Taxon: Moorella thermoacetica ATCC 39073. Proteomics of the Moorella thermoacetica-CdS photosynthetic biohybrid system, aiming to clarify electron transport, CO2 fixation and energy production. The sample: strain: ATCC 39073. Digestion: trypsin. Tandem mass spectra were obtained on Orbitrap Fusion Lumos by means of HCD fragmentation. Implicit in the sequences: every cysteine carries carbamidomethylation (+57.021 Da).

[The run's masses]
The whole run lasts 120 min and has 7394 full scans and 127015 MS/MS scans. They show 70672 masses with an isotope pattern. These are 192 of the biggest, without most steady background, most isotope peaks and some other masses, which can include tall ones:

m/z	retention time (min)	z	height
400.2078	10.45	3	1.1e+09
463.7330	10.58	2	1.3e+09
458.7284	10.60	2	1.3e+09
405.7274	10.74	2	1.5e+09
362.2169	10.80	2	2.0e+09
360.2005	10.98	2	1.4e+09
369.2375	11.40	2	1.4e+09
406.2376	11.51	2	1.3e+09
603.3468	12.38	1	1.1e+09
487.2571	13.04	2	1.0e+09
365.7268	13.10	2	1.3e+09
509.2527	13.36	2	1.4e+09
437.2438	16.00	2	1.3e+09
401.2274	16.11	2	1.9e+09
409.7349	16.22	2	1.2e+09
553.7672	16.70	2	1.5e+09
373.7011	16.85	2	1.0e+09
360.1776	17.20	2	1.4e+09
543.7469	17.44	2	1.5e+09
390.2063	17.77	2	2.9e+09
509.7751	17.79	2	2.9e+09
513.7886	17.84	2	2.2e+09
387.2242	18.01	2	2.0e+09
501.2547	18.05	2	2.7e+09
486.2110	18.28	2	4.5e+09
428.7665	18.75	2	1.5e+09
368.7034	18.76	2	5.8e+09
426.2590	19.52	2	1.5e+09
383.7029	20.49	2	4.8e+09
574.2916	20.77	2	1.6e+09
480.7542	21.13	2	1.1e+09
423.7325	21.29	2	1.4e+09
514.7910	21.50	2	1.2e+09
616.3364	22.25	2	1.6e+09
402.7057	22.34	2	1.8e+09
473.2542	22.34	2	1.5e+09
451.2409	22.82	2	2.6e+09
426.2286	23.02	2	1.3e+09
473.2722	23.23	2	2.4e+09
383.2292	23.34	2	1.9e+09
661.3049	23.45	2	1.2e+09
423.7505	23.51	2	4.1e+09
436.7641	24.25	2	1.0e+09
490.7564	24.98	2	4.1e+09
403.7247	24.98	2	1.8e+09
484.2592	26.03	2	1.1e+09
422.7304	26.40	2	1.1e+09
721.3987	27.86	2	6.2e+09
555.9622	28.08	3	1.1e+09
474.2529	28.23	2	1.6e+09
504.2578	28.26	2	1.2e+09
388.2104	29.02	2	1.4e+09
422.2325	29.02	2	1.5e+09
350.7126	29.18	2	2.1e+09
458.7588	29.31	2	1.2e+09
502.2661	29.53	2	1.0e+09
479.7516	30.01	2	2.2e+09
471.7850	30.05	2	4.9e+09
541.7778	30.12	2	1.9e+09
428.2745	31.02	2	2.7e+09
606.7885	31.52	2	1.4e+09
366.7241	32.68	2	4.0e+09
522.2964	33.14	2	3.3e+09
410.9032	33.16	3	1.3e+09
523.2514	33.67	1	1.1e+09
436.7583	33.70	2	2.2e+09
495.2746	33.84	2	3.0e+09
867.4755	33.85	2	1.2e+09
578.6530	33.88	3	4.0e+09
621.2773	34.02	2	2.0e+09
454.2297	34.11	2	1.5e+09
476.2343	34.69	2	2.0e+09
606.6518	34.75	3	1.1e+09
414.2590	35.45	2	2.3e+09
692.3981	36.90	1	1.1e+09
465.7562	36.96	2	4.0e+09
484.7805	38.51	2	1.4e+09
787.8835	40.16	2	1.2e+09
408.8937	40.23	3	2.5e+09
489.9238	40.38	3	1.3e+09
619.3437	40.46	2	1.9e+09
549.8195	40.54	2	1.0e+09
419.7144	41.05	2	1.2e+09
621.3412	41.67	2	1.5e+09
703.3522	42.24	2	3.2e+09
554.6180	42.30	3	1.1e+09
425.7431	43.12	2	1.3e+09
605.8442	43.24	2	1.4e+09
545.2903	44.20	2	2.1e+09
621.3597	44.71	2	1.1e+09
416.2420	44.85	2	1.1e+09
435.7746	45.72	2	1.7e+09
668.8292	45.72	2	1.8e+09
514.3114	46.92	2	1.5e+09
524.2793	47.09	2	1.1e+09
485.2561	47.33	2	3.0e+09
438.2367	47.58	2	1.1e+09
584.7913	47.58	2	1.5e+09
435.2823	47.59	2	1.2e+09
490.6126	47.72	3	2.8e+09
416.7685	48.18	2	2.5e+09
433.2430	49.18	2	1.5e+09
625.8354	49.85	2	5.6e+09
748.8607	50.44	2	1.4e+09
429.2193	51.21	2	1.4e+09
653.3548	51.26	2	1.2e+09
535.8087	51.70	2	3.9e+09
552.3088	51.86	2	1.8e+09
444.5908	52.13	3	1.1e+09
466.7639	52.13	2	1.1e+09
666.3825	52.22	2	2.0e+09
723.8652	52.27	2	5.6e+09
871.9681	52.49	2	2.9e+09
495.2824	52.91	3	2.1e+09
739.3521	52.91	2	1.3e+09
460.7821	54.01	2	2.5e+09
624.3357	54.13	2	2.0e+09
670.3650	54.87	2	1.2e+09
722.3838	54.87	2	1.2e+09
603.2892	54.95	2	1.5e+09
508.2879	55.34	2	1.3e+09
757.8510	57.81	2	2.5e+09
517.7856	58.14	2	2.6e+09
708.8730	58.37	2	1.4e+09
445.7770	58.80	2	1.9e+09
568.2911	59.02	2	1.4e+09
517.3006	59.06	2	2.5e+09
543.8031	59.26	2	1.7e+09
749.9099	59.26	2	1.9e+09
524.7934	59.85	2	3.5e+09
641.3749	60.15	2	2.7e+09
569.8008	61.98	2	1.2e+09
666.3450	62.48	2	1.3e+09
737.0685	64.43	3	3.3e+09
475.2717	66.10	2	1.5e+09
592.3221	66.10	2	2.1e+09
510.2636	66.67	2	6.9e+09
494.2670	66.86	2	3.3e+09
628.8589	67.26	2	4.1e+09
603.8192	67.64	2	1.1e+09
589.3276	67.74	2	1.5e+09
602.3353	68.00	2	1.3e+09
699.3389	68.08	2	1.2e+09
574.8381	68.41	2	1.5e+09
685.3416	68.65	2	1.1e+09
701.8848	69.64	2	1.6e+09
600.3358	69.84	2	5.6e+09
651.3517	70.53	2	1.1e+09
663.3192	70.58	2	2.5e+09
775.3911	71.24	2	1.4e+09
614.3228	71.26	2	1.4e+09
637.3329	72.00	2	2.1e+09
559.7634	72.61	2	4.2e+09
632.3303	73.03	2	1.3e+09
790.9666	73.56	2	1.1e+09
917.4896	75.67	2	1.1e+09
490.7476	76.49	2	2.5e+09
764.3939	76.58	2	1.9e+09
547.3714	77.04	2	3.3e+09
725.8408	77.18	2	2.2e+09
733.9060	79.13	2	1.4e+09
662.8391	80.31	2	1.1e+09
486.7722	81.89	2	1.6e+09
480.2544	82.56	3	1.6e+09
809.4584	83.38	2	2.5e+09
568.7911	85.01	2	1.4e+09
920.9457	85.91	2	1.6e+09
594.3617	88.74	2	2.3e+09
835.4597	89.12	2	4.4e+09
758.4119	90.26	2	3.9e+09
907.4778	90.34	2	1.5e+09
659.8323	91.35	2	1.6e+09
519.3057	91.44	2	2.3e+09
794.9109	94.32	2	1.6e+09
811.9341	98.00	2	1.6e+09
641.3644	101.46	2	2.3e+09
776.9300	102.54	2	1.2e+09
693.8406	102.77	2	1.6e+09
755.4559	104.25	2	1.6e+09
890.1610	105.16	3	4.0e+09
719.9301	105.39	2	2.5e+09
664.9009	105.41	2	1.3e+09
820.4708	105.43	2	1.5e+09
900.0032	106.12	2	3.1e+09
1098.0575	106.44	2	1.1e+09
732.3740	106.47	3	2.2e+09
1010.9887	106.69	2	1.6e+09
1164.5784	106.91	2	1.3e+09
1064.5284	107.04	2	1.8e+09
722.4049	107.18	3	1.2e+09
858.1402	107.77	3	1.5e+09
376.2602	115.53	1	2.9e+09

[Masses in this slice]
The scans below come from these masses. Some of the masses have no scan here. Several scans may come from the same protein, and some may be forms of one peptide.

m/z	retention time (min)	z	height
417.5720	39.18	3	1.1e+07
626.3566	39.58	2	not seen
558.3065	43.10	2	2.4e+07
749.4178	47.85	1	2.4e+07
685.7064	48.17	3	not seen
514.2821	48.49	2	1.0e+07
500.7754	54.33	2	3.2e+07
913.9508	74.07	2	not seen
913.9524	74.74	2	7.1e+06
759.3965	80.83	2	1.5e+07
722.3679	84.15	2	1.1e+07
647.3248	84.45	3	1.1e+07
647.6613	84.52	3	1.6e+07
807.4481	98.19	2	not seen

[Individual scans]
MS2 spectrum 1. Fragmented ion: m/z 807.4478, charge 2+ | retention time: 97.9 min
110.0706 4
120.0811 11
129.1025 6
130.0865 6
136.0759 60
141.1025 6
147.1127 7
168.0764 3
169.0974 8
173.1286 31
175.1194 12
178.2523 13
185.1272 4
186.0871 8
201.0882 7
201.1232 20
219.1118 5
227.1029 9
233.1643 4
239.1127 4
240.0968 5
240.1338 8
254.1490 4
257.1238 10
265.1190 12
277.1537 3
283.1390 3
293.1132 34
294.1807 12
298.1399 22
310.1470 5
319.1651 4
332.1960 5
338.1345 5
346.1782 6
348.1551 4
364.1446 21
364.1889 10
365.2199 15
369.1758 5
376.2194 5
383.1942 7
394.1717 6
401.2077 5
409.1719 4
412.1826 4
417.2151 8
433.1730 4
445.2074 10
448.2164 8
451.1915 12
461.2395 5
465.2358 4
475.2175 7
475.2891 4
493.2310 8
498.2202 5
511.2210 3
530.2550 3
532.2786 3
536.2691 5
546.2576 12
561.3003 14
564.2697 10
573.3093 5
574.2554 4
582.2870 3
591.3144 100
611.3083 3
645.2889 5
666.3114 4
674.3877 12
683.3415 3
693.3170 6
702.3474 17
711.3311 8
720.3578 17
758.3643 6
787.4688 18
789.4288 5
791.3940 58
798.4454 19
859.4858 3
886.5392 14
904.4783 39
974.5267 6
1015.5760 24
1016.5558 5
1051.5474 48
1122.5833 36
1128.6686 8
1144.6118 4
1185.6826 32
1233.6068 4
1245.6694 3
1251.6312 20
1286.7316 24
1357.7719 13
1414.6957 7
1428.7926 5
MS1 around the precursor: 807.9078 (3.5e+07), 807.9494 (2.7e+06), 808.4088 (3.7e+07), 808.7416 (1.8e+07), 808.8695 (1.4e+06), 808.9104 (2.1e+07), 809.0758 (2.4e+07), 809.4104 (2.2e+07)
Top hit: QGAATGLEVLILTGDR
Assignment confidence: very high, 99%
Lower-ranked matches: n/a
Peak annotations: 168.0764: b2-H2O, 175.1194: y1, 186.0871: b2, 239.1127: b3-H2O, 240.0968: b3-NH3, 257.1238: b3, 310.1470: b4-H2O, 412.1826: b5-NH3, 448.2164: y4, 561.3003: y5, 582.2870: b7-NH3, 674.3877: y6, 711.3311: b8-NH3, 787.4688: y7, 798.4454: prec-H2O²⁺, 886.5392: y8, 1015.5760: y9, 1128.6686: y10, 1185.6826: y11, 1286.7316: y12, 1357.7719: y13, 1428.7926: y14
Probable second peptide in the scan: SLYEAFIAEPEAFK, charge 2, m/z 807.91; its peaks: 147.1127: y1, 201.1232: b2, 294.1807: y2, 364.1889: b3, 365.2199: y3, 493.2310: b4, 564.2697: b5, 591.3144: y5, 720.3578: y6, 791.3940: y7, 904.4783: y8, 1051.5474: y9, 1122.5833: y10, 1251.6312: y11, 1414.6957: y12

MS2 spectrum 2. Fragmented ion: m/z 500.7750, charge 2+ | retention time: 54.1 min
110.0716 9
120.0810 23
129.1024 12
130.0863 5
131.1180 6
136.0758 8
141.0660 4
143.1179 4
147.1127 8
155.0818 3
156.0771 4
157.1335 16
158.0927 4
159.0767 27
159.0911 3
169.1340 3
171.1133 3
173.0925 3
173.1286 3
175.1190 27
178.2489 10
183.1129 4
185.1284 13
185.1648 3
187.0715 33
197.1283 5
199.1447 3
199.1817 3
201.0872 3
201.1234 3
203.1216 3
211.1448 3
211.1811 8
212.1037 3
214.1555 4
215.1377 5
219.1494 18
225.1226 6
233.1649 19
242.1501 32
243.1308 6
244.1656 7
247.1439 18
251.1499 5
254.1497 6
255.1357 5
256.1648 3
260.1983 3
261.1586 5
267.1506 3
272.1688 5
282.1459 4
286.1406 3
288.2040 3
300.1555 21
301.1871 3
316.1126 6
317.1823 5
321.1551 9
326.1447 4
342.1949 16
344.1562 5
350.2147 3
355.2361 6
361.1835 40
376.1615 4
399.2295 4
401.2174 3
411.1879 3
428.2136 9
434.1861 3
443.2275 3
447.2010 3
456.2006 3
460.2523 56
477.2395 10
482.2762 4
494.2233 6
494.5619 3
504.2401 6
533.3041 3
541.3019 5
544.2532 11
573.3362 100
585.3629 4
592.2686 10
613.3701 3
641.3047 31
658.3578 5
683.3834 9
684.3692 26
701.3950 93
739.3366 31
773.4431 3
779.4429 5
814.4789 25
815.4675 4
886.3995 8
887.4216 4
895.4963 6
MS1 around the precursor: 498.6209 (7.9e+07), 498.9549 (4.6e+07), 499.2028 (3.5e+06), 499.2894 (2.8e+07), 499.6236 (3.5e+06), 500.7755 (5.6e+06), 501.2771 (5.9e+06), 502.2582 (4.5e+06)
Top hit: DALQLVGER
Assignment confidence: very high, 99%
Lower-ranked matches: n/a
Peak annotations: 157.1335: int. AL-CO, 158.0927: y1-NH3, 159.0767: a2, 175.1190: y1, 185.1284: int. AL, 187.0715: b2, 214.1555: int. LQ-CO, 242.1501: int. LQ, 282.1459: b3-H2O, 286.1406: int. VGE, 300.1555: b3, 342.1949: y6-H2O²⁺, 344.1562: y3-NH3, 355.2361: int. LQL, 361.1835: y3, 399.2295: y7-NH3²⁺, 411.1879: b4-NH3, 428.2136: b4, 443.2275: y4-NH3, 460.2523: y4, 541.3019: b5, 573.3362: y5, 683.3834: y6-H2O, 684.3692: y6-NH3, 701.3950: y6, 814.4789: y7

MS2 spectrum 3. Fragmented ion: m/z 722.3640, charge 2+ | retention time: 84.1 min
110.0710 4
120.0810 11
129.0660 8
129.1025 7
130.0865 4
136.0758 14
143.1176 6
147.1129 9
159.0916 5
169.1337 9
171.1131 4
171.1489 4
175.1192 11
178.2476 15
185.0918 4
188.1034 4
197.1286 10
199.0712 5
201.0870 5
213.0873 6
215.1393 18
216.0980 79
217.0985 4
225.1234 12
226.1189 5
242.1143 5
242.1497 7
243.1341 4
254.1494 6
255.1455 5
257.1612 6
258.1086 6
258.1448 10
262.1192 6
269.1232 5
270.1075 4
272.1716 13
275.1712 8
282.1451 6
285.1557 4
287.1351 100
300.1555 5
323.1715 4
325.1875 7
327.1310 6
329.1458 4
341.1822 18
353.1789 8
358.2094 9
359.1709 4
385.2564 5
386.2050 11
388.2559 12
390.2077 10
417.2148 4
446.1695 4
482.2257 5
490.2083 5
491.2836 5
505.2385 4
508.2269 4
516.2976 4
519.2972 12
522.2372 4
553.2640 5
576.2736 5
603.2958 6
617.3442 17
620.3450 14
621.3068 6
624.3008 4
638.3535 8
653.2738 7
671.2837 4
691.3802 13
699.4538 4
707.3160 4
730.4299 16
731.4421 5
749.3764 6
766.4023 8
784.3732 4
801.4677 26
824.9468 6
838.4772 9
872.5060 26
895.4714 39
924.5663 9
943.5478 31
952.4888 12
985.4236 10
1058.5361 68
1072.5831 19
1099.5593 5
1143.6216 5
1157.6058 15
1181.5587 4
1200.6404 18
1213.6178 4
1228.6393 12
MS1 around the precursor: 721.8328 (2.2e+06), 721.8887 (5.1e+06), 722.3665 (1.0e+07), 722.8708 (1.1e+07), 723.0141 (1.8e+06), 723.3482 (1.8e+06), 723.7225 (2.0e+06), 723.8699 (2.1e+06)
Top hit: TNAVYGFATMLQK
Assignment confidence: high, 90%
Lower-ranked matches: n/a
Peak annotations: 120.0810: imm. F, 129.1025: y1-H2O, 130.0865: y1-NH3, 136.0758: imm. Y, 143.1176: int. AV-CO, 147.1129: y1, 171.1131: int. AV, 188.1034: a2, 199.0712: b2-NH3, 216.0980: b2, 242.1497: int. LQ, 257.1612: y2-H2O, 258.1448: y2-NH3, 269.1232: b3-H2O, 270.1075: b3-NH3, 275.1712: y2, 285.1557: int. NAV, 287.1351: b3, 358.2094: a4, 386.2050: b4, 388.2559: y3, 417.2148: int. ATML, 519.2972: y4, 620.3450: y5, 691.3802: y6, 895.4714: y8, 1058.5361: y9, 1157.6058: y10, 1228.6393: y11
Probable second peptide in the scan: ELGAEAAAITMLPR, charge 2, m/z 721.89; its peaks: 175.1192: y1, 243.1341: b2, 272.1716: y2, 300.1555: b3, 385.2564: y3, 516.2976: y4, 617.3442: y5, 730.4299: y6, 801.4677: y7, 872.5060: y8, 1072.5831: y10, 1143.6216: y11, 1200.6404: y12

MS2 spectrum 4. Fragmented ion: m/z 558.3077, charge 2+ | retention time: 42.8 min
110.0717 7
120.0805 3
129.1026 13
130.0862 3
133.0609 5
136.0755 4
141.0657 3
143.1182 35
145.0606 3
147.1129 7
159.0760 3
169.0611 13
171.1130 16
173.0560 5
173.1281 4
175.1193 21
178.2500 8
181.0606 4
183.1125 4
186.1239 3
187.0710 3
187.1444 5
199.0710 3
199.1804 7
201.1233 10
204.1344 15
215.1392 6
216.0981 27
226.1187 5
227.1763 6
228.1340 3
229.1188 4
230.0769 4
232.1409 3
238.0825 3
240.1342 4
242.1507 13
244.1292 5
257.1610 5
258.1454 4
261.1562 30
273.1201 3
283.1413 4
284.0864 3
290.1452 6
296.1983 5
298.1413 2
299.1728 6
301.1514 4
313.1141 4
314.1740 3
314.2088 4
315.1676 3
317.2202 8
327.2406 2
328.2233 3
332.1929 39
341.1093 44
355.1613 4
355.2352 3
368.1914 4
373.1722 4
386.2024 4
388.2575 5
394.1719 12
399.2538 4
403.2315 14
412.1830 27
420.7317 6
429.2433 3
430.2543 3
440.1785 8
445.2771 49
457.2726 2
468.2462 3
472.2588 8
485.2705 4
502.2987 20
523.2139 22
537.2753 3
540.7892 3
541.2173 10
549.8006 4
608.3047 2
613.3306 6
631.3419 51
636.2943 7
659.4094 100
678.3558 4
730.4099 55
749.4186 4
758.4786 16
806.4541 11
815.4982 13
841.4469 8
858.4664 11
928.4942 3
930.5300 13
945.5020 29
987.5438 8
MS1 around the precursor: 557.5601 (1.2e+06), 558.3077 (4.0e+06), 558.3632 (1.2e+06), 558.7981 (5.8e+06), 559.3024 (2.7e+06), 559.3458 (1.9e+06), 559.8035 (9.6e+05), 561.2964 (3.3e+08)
Top hit: GLSQVEVIDR
Assignment confidence: very high, 99%
Lower-ranked matches: n/a
Peak annotations: 143.1182: a2, 171.1130: b2, 175.1193: y1, 240.1342: b3-H2O, 258.1454: b3, 273.1201: y2-NH3, 290.1452: y2, 315.1676: int. SQV, 368.1914: b4-H2O, 386.2024: b4, 403.2315: y3, 420.7317: y7-H2O²⁺, 468.2462: b5-NH3, 485.2705: b5, 502.2987: y4, 613.3306: y5-H2O, 631.3419: y5, 730.4099: y6, 841.4469: y7-NH3, 858.4664: y7, 945.5020: y8
Probable second peptide in the scan: EGDGVTILAGGK, charge 2, m/z 558.80; its peaks: 147.1129: y1, 187.0710: b2, 204.1344: y2, 261.1562: y3, 332.1929: y4, 445.2771: y5, 659.4094: y7, 758.4786: y8, 815.4982: y9, 930.5300: y10, 987.5438: y11

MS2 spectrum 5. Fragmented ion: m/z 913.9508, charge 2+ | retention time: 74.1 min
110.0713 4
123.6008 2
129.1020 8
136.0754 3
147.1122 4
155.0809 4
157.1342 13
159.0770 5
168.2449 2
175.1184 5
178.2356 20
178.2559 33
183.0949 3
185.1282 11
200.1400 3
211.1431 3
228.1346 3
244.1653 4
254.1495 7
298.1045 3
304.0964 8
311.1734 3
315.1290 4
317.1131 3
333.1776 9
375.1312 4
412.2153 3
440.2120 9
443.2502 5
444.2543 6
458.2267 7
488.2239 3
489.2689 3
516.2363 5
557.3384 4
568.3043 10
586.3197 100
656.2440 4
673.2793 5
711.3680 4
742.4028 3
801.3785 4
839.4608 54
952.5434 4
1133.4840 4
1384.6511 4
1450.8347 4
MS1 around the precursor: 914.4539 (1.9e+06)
Top hit: ALMGDASDNIPGVPGVGEK
Assignment confidence: very high, 99%
Lower-ranked matches: n/a
Peak annotations: 129.1020: y1-H2O, 147.1122: y1, 155.0809: int. PG, 157.1342: a2, 159.0770: int. AS, 185.1282: b2, 200.1400: int. NI-CO, 211.1431: int. IP, 228.1346: int. NI, 254.1495: int. PGV, 304.0964: int. MGD, 311.1734: int. GVPG, 333.1776: y3, 375.1312: int. MGDA, 440.2120: int. DNIP, 488.2239: b5, 489.2689: y5, 568.3043: y6-H2O, 586.3197: y6, 742.4028: y8, 839.4608: y9, 952.5434: y10

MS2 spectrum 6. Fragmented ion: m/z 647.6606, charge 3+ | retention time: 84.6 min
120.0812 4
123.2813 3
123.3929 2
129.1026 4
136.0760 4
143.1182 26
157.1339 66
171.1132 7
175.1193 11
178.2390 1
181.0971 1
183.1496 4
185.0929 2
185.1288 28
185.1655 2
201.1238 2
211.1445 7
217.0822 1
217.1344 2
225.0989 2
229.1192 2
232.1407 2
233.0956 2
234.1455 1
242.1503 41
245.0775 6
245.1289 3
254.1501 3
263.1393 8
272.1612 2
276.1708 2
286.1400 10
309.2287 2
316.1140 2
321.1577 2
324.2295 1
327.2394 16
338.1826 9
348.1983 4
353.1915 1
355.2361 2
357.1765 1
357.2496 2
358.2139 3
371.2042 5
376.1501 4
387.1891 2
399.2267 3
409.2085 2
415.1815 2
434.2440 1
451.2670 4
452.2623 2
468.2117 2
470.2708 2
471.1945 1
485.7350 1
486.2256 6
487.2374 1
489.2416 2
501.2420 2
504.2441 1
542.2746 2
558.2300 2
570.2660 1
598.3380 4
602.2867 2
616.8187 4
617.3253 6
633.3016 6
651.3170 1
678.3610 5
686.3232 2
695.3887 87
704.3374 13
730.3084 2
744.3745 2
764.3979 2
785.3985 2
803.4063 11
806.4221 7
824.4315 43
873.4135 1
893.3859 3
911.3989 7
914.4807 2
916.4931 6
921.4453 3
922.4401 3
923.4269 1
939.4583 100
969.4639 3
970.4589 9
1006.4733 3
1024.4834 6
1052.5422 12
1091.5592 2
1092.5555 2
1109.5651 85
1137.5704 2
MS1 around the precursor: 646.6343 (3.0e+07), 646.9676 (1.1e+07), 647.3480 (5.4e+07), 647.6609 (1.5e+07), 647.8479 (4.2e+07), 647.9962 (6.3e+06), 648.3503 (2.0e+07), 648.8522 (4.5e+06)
Top hit: EMFKPDYIIVAFDHSK as its M+1 isotope
Assignment confidence: high, 90%
Lower-ranked matches: n/a
Peak annotations: 120.0812: imm. F, 129.1026: y1-H2O, 136.0760: imm. Y, 233.0956: a2, 234.1455: y2, 353.1915: y3-H2O, 371.2042: y3, 633.3016: b5, 686.3232: y6-H2O, 704.3374: y6, 803.4063: y7, 893.3859: b7-H2O, 911.3989: b7, 916.4931: y8, 1006.4733: b8-H2O, 1024.4834: b8, 1109.5651: a9, 1137.5704: b9

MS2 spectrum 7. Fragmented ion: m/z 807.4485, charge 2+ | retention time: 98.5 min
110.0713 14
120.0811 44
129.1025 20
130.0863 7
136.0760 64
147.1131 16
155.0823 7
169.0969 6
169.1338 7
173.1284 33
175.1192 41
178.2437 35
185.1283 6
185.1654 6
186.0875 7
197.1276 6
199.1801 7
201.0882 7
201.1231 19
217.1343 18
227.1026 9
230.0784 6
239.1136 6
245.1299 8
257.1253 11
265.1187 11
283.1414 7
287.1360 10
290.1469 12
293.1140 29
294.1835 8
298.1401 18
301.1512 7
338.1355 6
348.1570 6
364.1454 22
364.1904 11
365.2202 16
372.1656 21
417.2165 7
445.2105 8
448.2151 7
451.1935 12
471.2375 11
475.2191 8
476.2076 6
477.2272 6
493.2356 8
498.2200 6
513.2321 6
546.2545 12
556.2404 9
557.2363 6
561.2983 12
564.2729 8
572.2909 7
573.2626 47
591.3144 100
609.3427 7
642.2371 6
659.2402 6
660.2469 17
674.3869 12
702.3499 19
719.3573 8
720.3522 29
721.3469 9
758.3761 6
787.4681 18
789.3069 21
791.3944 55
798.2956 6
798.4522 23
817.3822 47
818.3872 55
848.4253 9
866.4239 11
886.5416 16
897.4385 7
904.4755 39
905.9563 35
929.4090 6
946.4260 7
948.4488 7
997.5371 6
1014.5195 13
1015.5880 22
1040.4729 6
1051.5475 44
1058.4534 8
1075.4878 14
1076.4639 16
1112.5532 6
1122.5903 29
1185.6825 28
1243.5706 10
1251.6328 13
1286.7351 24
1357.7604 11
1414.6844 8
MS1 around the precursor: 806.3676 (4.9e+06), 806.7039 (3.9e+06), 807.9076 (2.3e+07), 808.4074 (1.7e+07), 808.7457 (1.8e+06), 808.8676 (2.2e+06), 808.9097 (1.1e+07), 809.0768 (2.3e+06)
Same precursor as scan 1. Shared peaks include that scan's y5, y6, y7, y8, y9, y11, y12 and y13.
Top hit: QGAATGLEVLILTGDR
Assignment confidence: very high, 98%
Lower-ranked matches: n/a
Peak annotations: 175.1192: y1, 186.0875: b2, 239.1136: b3-H2O, 257.1253: b3, 290.1469: y2, 448.2151: y4, 561.2983: y5, 674.3869: y6, 787.4681: y7, 798.4522: prec-H2O²⁺, 886.5416: y8, 1015.5880: y9, 1185.6825: y11, 1286.7351: y12, 1357.7604: y13
Probable second peptide in the scan: SLYEAFIAEPEAFK, charge 2, m/z 807.91; its peaks: 147.1131: y1, 201.1231: b2, 294.1835: y2, 365.2202: y3, 591.3144: y5, 720.3522: y6, 791.3944: y7, 904.4755: y8, 1051.5475: y9, 1122.5903: y10, 1251.6328: y11, 1414.6844: y12

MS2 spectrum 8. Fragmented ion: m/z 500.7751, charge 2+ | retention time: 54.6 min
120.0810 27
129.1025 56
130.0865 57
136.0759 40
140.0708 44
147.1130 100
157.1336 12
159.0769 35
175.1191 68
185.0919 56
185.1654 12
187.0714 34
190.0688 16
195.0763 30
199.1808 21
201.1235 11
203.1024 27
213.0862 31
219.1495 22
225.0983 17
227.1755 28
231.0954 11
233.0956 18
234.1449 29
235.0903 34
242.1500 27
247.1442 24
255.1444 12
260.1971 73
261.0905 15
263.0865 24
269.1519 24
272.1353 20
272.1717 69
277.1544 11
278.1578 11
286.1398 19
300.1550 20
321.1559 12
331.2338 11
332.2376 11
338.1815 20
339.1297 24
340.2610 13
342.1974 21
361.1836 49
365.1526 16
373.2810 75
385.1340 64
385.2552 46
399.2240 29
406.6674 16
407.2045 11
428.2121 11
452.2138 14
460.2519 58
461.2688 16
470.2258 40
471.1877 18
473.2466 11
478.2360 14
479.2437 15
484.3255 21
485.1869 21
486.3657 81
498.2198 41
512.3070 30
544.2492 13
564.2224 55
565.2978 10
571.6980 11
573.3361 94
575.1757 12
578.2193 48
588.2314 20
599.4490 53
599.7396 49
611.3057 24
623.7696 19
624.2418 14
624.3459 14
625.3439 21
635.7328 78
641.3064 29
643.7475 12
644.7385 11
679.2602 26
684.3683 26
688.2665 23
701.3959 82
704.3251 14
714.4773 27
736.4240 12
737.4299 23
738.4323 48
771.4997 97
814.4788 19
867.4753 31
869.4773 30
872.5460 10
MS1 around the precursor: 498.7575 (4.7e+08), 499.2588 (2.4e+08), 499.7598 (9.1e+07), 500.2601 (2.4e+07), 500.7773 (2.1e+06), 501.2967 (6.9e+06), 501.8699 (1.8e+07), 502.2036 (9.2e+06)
Same precursor as scan 2. Shared peaks include scan 2's b3, b4, y1, y3, y4, y5, y6 and y7.
Top hit: DALQLVGER
Assignment confidence: very high, 99%
Lower-ranked matches: n/a
Peak annotations: 159.0769: a2, 175.1191: y1, 187.0714: b2, 300.1550: b3, 342.1974: y6-H2O²⁺, 361.1836: y3, 428.2121: b4, 460.2519: y4, 573.3361: y5, 684.3683: y6-NH3, 701.3959: y6, 814.4788: y7
Probable second peptide in the scan: ETGDIILIK, charge 2, m/z 501.30; its peaks: 147.1130: y1, 231.0954: b2, 260.1971: y2, 373.2810: y3, 486.3657: y4, 599.4490: y5, 714.4773: y6, 771.4997: y7, 872.5460: y8

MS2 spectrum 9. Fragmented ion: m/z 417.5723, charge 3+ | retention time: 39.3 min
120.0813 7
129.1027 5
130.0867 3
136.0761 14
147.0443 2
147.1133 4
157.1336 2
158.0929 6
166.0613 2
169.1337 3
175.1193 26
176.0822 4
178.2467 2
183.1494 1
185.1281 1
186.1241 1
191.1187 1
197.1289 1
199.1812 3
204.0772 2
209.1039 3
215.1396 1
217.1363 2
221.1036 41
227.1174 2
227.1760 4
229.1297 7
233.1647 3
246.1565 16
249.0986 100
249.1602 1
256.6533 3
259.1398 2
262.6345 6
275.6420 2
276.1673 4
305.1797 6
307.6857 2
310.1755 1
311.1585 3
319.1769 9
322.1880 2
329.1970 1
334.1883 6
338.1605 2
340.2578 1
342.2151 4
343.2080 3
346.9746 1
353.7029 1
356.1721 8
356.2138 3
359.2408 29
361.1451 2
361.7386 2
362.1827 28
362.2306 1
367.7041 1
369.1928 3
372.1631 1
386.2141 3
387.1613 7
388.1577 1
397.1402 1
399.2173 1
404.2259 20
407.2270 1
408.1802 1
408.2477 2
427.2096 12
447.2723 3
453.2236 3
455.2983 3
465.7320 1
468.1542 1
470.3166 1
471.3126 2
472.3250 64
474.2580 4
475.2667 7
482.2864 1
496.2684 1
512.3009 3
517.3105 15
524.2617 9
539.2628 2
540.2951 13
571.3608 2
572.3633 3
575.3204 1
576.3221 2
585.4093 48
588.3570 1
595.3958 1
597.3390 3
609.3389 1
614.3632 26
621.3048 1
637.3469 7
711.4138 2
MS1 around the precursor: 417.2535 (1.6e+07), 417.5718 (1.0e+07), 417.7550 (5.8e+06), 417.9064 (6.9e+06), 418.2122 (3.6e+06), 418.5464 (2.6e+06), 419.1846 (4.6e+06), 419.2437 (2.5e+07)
Top hit: AFHALPPLQTR
Assignment confidence: very high, 99%
Lower-ranked matches: n/a
Peak annotations: 120.0813: imm. F, 158.0929: y1-NH3, 175.1193: y1, 191.1187: a2, 259.1398: y2-NH3, 276.1673: y2, 307.6857: y5²⁺, 310.1755: b6-H2O²⁺, 319.1769: b6²⁺, 322.1880: int. HAL, 338.1605: b3-H2O, 356.1721: b3, 356.2138: y6²⁺, 367.7041: b7²⁺, 386.2141: y3-H2O, 399.2173: a4, 404.2259: y3, 427.2096: b4, 512.3009: a5, 517.3105: y4, 540.2951: b5, 597.3390: y5-NH3, 614.3632: y5, 637.3469: b6, 711.4138: y6

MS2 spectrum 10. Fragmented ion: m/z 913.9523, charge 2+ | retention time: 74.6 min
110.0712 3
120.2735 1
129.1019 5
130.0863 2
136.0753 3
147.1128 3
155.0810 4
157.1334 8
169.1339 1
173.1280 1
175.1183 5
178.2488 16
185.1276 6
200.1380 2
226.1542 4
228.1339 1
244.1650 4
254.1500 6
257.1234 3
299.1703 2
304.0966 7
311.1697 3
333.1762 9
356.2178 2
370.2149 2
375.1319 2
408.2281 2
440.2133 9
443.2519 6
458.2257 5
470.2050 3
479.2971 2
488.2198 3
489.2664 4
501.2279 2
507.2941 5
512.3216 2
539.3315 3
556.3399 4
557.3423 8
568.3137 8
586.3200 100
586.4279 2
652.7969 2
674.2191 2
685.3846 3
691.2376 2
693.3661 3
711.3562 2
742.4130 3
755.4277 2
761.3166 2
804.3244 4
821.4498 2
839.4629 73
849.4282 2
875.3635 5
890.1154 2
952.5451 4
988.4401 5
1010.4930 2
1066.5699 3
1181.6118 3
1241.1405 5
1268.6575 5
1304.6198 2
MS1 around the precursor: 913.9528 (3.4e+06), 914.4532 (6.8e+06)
The same precursor as scan 5 and at about the same time. Shared peaks include that scan's b5, y1, y3, y5, y6, y8, y9 and y10.
Top hit: ALMGDASDNIPGVPGVGEK
Assignment confidence: very high, 99%
Lower-ranked matches: n/a
Peak annotations: 129.1019: y1-H2O, 130.0863: y1-NH3, 147.1128: y1, 155.0810: int. PG, 157.1334: a2, 185.1276: b2, 200.1380: int. NI-CO, 228.1339: int. NI, 254.1500: int. PGV, 304.0966: int. MGD, 311.1697: int. GVPG, 333.1762: y3, 375.1319: int. MGDA, 440.2133: int. DNIP, 470.2050: b5-H2O, 488.2198: b5, 489.2664: y5, 507.2941: int. PGVPGV, 568.3137: y6-H2O, 586.3200: y6, 685.3846: y7, 742.4130: y8, 761.3166: b8, 821.4498: y9-H2O, 839.4629: y9, 875.3635: b9, 952.5451: y10, 988.4401: b10, 1066.5699: y11, 1181.6118: y12, 1268.6575: y13

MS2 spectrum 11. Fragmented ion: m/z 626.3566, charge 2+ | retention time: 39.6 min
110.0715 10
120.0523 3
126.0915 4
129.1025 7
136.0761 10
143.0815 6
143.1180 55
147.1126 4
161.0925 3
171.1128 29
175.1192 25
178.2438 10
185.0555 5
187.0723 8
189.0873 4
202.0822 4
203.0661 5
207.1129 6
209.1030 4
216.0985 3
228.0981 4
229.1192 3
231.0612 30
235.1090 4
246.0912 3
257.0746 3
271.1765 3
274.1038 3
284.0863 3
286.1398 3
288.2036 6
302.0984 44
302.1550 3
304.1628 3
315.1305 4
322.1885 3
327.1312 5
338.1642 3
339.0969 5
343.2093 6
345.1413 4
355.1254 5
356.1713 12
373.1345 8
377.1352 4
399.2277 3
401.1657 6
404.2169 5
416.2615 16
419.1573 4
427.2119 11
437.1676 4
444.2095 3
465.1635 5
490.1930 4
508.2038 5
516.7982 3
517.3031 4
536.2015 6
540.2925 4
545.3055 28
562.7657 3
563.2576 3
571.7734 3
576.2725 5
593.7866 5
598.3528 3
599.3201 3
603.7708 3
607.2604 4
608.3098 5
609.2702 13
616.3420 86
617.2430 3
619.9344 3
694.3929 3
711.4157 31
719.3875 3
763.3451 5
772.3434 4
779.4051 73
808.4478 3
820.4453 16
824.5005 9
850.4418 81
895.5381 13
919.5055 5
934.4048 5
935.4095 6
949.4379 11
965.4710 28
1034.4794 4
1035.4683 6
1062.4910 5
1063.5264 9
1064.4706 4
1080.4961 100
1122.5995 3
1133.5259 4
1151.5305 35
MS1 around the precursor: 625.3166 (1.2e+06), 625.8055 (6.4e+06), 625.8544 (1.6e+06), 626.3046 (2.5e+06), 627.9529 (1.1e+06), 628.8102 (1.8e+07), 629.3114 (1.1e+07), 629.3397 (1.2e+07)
Top hit: AFHALPPLQTR as its M+1 isotope
Assignment confidence: moderate, 80%
Lower-ranked matches: n/a
Peak annotations: 110.0715: imm. H, 175.1192: y1, 338.1642: b3-H2O, 356.1713: b3, 427.2119: b4, 516.7982: y9²⁺, 517.3031: y4, 540.2925: b5, 694.3929: y6-NH3, 711.4157: y6, 824.5005: y7, 895.5381: y8

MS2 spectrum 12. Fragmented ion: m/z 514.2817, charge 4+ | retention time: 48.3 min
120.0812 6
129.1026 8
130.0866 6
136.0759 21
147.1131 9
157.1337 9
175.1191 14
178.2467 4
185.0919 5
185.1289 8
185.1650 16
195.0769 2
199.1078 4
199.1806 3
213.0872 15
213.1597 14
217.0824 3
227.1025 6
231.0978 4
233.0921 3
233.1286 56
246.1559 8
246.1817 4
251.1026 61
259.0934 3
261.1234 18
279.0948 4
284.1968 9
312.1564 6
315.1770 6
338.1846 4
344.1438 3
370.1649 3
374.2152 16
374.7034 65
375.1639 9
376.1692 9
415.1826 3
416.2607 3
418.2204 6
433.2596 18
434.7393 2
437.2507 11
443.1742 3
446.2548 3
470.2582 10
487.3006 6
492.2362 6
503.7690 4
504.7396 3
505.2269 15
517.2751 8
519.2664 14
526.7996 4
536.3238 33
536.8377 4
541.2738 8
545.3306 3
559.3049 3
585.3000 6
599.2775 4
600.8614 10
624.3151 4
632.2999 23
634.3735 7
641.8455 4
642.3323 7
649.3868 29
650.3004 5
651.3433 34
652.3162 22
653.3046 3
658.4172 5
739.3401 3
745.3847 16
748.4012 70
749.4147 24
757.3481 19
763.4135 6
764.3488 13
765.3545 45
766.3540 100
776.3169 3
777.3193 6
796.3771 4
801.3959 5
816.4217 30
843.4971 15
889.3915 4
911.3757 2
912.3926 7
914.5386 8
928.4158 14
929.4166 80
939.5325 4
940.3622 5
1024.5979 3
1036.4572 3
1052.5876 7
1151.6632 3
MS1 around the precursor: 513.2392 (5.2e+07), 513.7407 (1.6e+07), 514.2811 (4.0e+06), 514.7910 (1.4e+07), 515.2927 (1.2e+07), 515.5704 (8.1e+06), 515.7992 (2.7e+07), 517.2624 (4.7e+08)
Top hit: GTRPETDPELRPQFALVK
Assignment confidence: high, 90%
Lower-ranked matches: n/a
Peak annotations: 120.0812: imm. F, 129.1026: y1-H2O, 130.0866: y1-NH3, 147.1131: y1, 246.1817: y2, 315.1770: b3, 433.2596: y11³⁺, 541.2738: b5, 600.8614: y10²⁺, 624.3151: b6-H2O, 649.3868: y11²⁺, 739.3401: b7-H2O, 757.3481: b7
Probable second peptide in the scan: VLALDGVDAR, charge 2, m/z 514.79; its peaks: 175.1191: y1, 213.1597: b2, 246.1559: y2, 284.1968: b3, 517.2751: y5, 632.2999: y6, 745.3847: y7, 816.4217: y8

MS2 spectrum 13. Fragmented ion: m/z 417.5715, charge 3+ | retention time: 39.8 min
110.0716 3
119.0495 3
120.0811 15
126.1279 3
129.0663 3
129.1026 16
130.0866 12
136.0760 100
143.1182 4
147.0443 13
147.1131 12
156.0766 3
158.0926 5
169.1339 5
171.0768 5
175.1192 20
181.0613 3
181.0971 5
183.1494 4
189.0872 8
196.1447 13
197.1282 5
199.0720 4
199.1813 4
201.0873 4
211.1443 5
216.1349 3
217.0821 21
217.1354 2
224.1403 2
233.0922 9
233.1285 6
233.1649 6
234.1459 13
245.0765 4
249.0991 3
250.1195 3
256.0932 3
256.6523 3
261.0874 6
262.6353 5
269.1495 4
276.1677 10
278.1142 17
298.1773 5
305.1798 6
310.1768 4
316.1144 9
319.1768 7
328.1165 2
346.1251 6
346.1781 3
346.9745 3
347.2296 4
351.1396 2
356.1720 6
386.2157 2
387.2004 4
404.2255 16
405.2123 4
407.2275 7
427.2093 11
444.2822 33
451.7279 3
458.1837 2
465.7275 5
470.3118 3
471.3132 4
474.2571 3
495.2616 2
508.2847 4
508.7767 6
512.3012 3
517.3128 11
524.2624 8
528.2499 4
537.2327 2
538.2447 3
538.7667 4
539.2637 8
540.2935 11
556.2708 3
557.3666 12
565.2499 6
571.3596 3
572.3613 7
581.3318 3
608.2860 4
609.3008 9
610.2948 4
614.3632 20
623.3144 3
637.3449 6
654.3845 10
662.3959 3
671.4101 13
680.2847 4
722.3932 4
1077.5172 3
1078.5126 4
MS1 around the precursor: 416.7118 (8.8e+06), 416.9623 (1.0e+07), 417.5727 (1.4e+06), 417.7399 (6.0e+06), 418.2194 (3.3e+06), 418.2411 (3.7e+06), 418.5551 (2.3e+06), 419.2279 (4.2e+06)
Same precursor as scan 9 and at about the same time. Recurring here: scan 9's b5, b6, b6²⁺, y1, y2, y3, y4 and y5.
Top hit: AFHALPPLQTR
Assignment confidence: very high, 99%
Lower-ranked matches: n/a
Peak annotations: 110.0716: imm. H, 120.0811: imm. F, 158.0926: y1-NH3, 175.1192: y1, 276.1677: y2, 319.1768: b6²⁺, 356.1720: b3, 386.2157: y3-H2O, 387.2004: y3-NH3, 404.2255: y3, 427.2093: b4, 508.2847: y9-NH3²⁺, 512.3012: a5, 517.3128: y4, 540.2935: b5, 581.3318: y10-H2O²⁺, 614.3632: y5, 637.3449: b6
Probable second peptide in the scan: YNLPLSK, charge 2, m/z 417.74; its peaks: 147.1131: y1, 234.1459: y2, 278.1142: b2, 347.2296: y3, 444.2822: y4, 557.3666: y5, 671.4101: y6

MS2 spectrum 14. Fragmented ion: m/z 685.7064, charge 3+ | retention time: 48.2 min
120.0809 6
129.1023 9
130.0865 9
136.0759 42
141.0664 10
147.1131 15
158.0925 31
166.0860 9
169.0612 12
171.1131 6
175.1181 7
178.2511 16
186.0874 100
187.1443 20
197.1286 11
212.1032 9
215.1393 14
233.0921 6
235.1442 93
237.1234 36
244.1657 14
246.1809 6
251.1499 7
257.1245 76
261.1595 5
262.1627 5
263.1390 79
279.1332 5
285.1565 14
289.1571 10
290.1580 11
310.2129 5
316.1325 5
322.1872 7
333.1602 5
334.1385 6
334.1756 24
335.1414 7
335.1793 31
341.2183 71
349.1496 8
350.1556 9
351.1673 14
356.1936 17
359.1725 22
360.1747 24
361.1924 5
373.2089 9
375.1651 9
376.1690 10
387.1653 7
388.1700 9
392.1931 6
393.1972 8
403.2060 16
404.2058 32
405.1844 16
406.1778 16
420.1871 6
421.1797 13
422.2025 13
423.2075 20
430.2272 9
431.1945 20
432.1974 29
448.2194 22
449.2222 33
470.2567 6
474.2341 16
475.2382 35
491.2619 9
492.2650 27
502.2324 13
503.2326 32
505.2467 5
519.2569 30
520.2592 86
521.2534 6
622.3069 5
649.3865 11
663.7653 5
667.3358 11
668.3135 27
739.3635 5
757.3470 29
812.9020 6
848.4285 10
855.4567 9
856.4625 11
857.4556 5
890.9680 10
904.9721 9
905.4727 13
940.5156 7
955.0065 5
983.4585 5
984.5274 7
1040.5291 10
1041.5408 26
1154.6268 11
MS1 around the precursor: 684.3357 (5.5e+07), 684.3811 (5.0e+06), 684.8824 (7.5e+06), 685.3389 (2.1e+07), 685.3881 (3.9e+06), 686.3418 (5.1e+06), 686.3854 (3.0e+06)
Top hit: GTRPETDPELRPQFALVK as its M+1 isotope
Assignment confidence: high, 90%
Lower-ranked matches: n/a
Peak annotations: 120.0809: imm. F, 129.1023: y1-H2O, 130.0865: y1-NH3, 141.0664: b2-H2O, 147.1131: y1, 158.0925: b3²⁺, 246.1809: y2, 649.3865: y11²⁺, 757.3470: b7, 812.9020: b14²⁺, 848.4285: b15²⁺, 904.9721: b16²⁺, 905.4727: b16²⁺ isotope

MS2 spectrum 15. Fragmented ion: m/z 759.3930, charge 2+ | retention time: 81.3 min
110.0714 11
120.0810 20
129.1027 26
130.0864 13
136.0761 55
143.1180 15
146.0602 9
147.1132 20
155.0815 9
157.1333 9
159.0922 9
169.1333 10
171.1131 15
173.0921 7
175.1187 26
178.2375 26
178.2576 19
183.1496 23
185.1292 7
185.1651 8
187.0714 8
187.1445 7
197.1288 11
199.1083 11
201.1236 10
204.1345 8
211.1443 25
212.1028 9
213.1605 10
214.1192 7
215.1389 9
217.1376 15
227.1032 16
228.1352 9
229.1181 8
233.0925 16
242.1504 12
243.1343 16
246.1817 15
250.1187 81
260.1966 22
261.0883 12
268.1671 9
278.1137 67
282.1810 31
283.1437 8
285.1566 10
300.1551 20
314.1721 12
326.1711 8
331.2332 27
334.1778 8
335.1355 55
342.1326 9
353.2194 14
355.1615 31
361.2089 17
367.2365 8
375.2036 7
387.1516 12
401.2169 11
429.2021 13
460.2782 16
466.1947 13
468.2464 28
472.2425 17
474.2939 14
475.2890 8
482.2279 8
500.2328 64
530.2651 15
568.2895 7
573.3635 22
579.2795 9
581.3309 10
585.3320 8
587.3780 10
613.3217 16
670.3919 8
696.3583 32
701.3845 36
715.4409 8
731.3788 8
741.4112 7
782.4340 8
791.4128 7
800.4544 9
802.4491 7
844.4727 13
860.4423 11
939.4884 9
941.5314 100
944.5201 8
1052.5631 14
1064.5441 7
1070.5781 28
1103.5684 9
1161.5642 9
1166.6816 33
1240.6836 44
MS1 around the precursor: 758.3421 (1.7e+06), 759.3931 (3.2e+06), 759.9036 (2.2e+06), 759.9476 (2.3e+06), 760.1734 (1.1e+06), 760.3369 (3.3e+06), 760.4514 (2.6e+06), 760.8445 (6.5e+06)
Top hit: NYGLEPEQLIDVK
Assignment confidence: high, 90%
Lower-ranked matches: n/a
Peak annotations: 129.1027: y1-H2O, 130.0864: y1-NH3, 136.0761: imm. Y, 147.1132: y1, 246.1817: y2, 250.1187: a2, 261.0883: b2-NH3, 278.1137: b2, 300.1551: int. GLE, 334.1778: int. YGL, 335.1355: b3, 355.1615: int. PEQ, 361.2089: y3, 468.2464: int. PEQL, 474.2939: y4, 581.3309: int. PEQLI, 587.3780: y5, 696.3583: int. PEQLID, 715.4409: y6, 844.4727: y7, 941.5314: y8, 1052.5631: y9-H2O, 1070.5781: y9, 1240.6836: y11

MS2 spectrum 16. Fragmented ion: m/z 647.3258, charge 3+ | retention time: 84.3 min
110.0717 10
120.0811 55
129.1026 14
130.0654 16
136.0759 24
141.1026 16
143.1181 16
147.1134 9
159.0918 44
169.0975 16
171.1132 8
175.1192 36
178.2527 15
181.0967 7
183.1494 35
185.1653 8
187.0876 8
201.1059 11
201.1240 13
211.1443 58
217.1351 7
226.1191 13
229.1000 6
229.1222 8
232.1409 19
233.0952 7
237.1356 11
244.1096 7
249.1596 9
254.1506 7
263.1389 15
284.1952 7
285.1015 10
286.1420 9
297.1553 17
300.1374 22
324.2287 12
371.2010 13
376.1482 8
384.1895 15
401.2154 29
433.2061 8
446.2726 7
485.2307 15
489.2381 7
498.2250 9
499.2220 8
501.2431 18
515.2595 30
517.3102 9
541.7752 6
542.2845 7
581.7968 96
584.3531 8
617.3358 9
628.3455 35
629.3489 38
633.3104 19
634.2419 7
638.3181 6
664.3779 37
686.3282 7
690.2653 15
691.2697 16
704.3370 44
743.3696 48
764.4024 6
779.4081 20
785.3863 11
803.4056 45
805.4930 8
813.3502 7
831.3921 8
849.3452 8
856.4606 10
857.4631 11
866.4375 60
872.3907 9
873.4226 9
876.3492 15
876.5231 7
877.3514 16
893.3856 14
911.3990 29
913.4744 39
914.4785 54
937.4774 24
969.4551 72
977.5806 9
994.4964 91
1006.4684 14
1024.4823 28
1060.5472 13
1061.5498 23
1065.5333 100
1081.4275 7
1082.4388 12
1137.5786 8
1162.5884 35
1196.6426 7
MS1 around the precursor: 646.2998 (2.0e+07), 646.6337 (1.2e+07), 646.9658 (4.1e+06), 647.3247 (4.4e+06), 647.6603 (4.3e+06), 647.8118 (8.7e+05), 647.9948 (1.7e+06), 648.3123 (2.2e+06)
Top hit: EMFKPDYIIVAFDHSK
Assignment confidence: high, 85%
Lower-ranked matches: n/a
Peak annotations: 110.0717: imm. H, 120.0811: imm. F, 129.1026: y1-H2O, 136.0759: imm. Y, 147.1134: y1, 233.0952: a2, 371.2010: y3, 633.3104: b5, 686.3282: y6-H2O, 704.3370: y6, 785.3863: b13²⁺, 803.4056: y7, 893.3856: b7-H2O, 911.3990: b7, 1006.4684: b8-H2O, 1024.4823: b8, 1137.5786: b9
Probable second peptide in the scan: M(ox)HGYQGWFGLDINPER, charge 3, m/z 645.96; its peaks: 175.1192: y1, 285.1015: b2, 401.2154: y3, 515.2595: y4, 628.3455: y5, 690.2653: b6, 743.3696: y6, 876.3492: b7, 913.4744: y8, 1060.5472: y9

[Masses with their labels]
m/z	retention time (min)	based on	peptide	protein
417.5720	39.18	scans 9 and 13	AFHALPPLQTR	polA
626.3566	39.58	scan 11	AFHALPPLQTR as its M+1 isotope (uncertain)	polA, if the peptide is right
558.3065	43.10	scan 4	GLSQVEVIDR	polA
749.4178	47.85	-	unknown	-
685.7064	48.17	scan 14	GTRPETDPELRPQFALVK as its M+1 isotope	polA
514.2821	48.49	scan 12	GTRPETDPELRPQFALVK	polA
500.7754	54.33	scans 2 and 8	DALQLVGER	polA
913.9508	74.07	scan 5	ALMGDASDNIPGVPGVGEK	polA
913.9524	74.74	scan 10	ALMGDASDNIPGVPGVGEK	polA
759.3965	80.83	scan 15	NYGLEPEQLIDVK	polA
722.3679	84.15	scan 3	TNAVYGFATMLQK	polA
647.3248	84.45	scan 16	EMFKPDYIIVAFDHSK	polA
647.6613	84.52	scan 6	EMFKPDYIIVAFDHSK as its M+1 isotope	polA
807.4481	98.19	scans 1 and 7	QGAATGLEVLILTGDR	polA

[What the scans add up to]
- Scans 1, 2, 3, 4, 5, 6, 7, 8, 9, 10, 12, 13, 14, 15 and 16: 9 peptides of DNA polymerase I (polA, Q2RHE8). These scans cover residues 20-30, 35-47, 50-65, 78-95, 123-147, 156-165 and 171-202 of its 885 residues. Scan 11 may belong here too.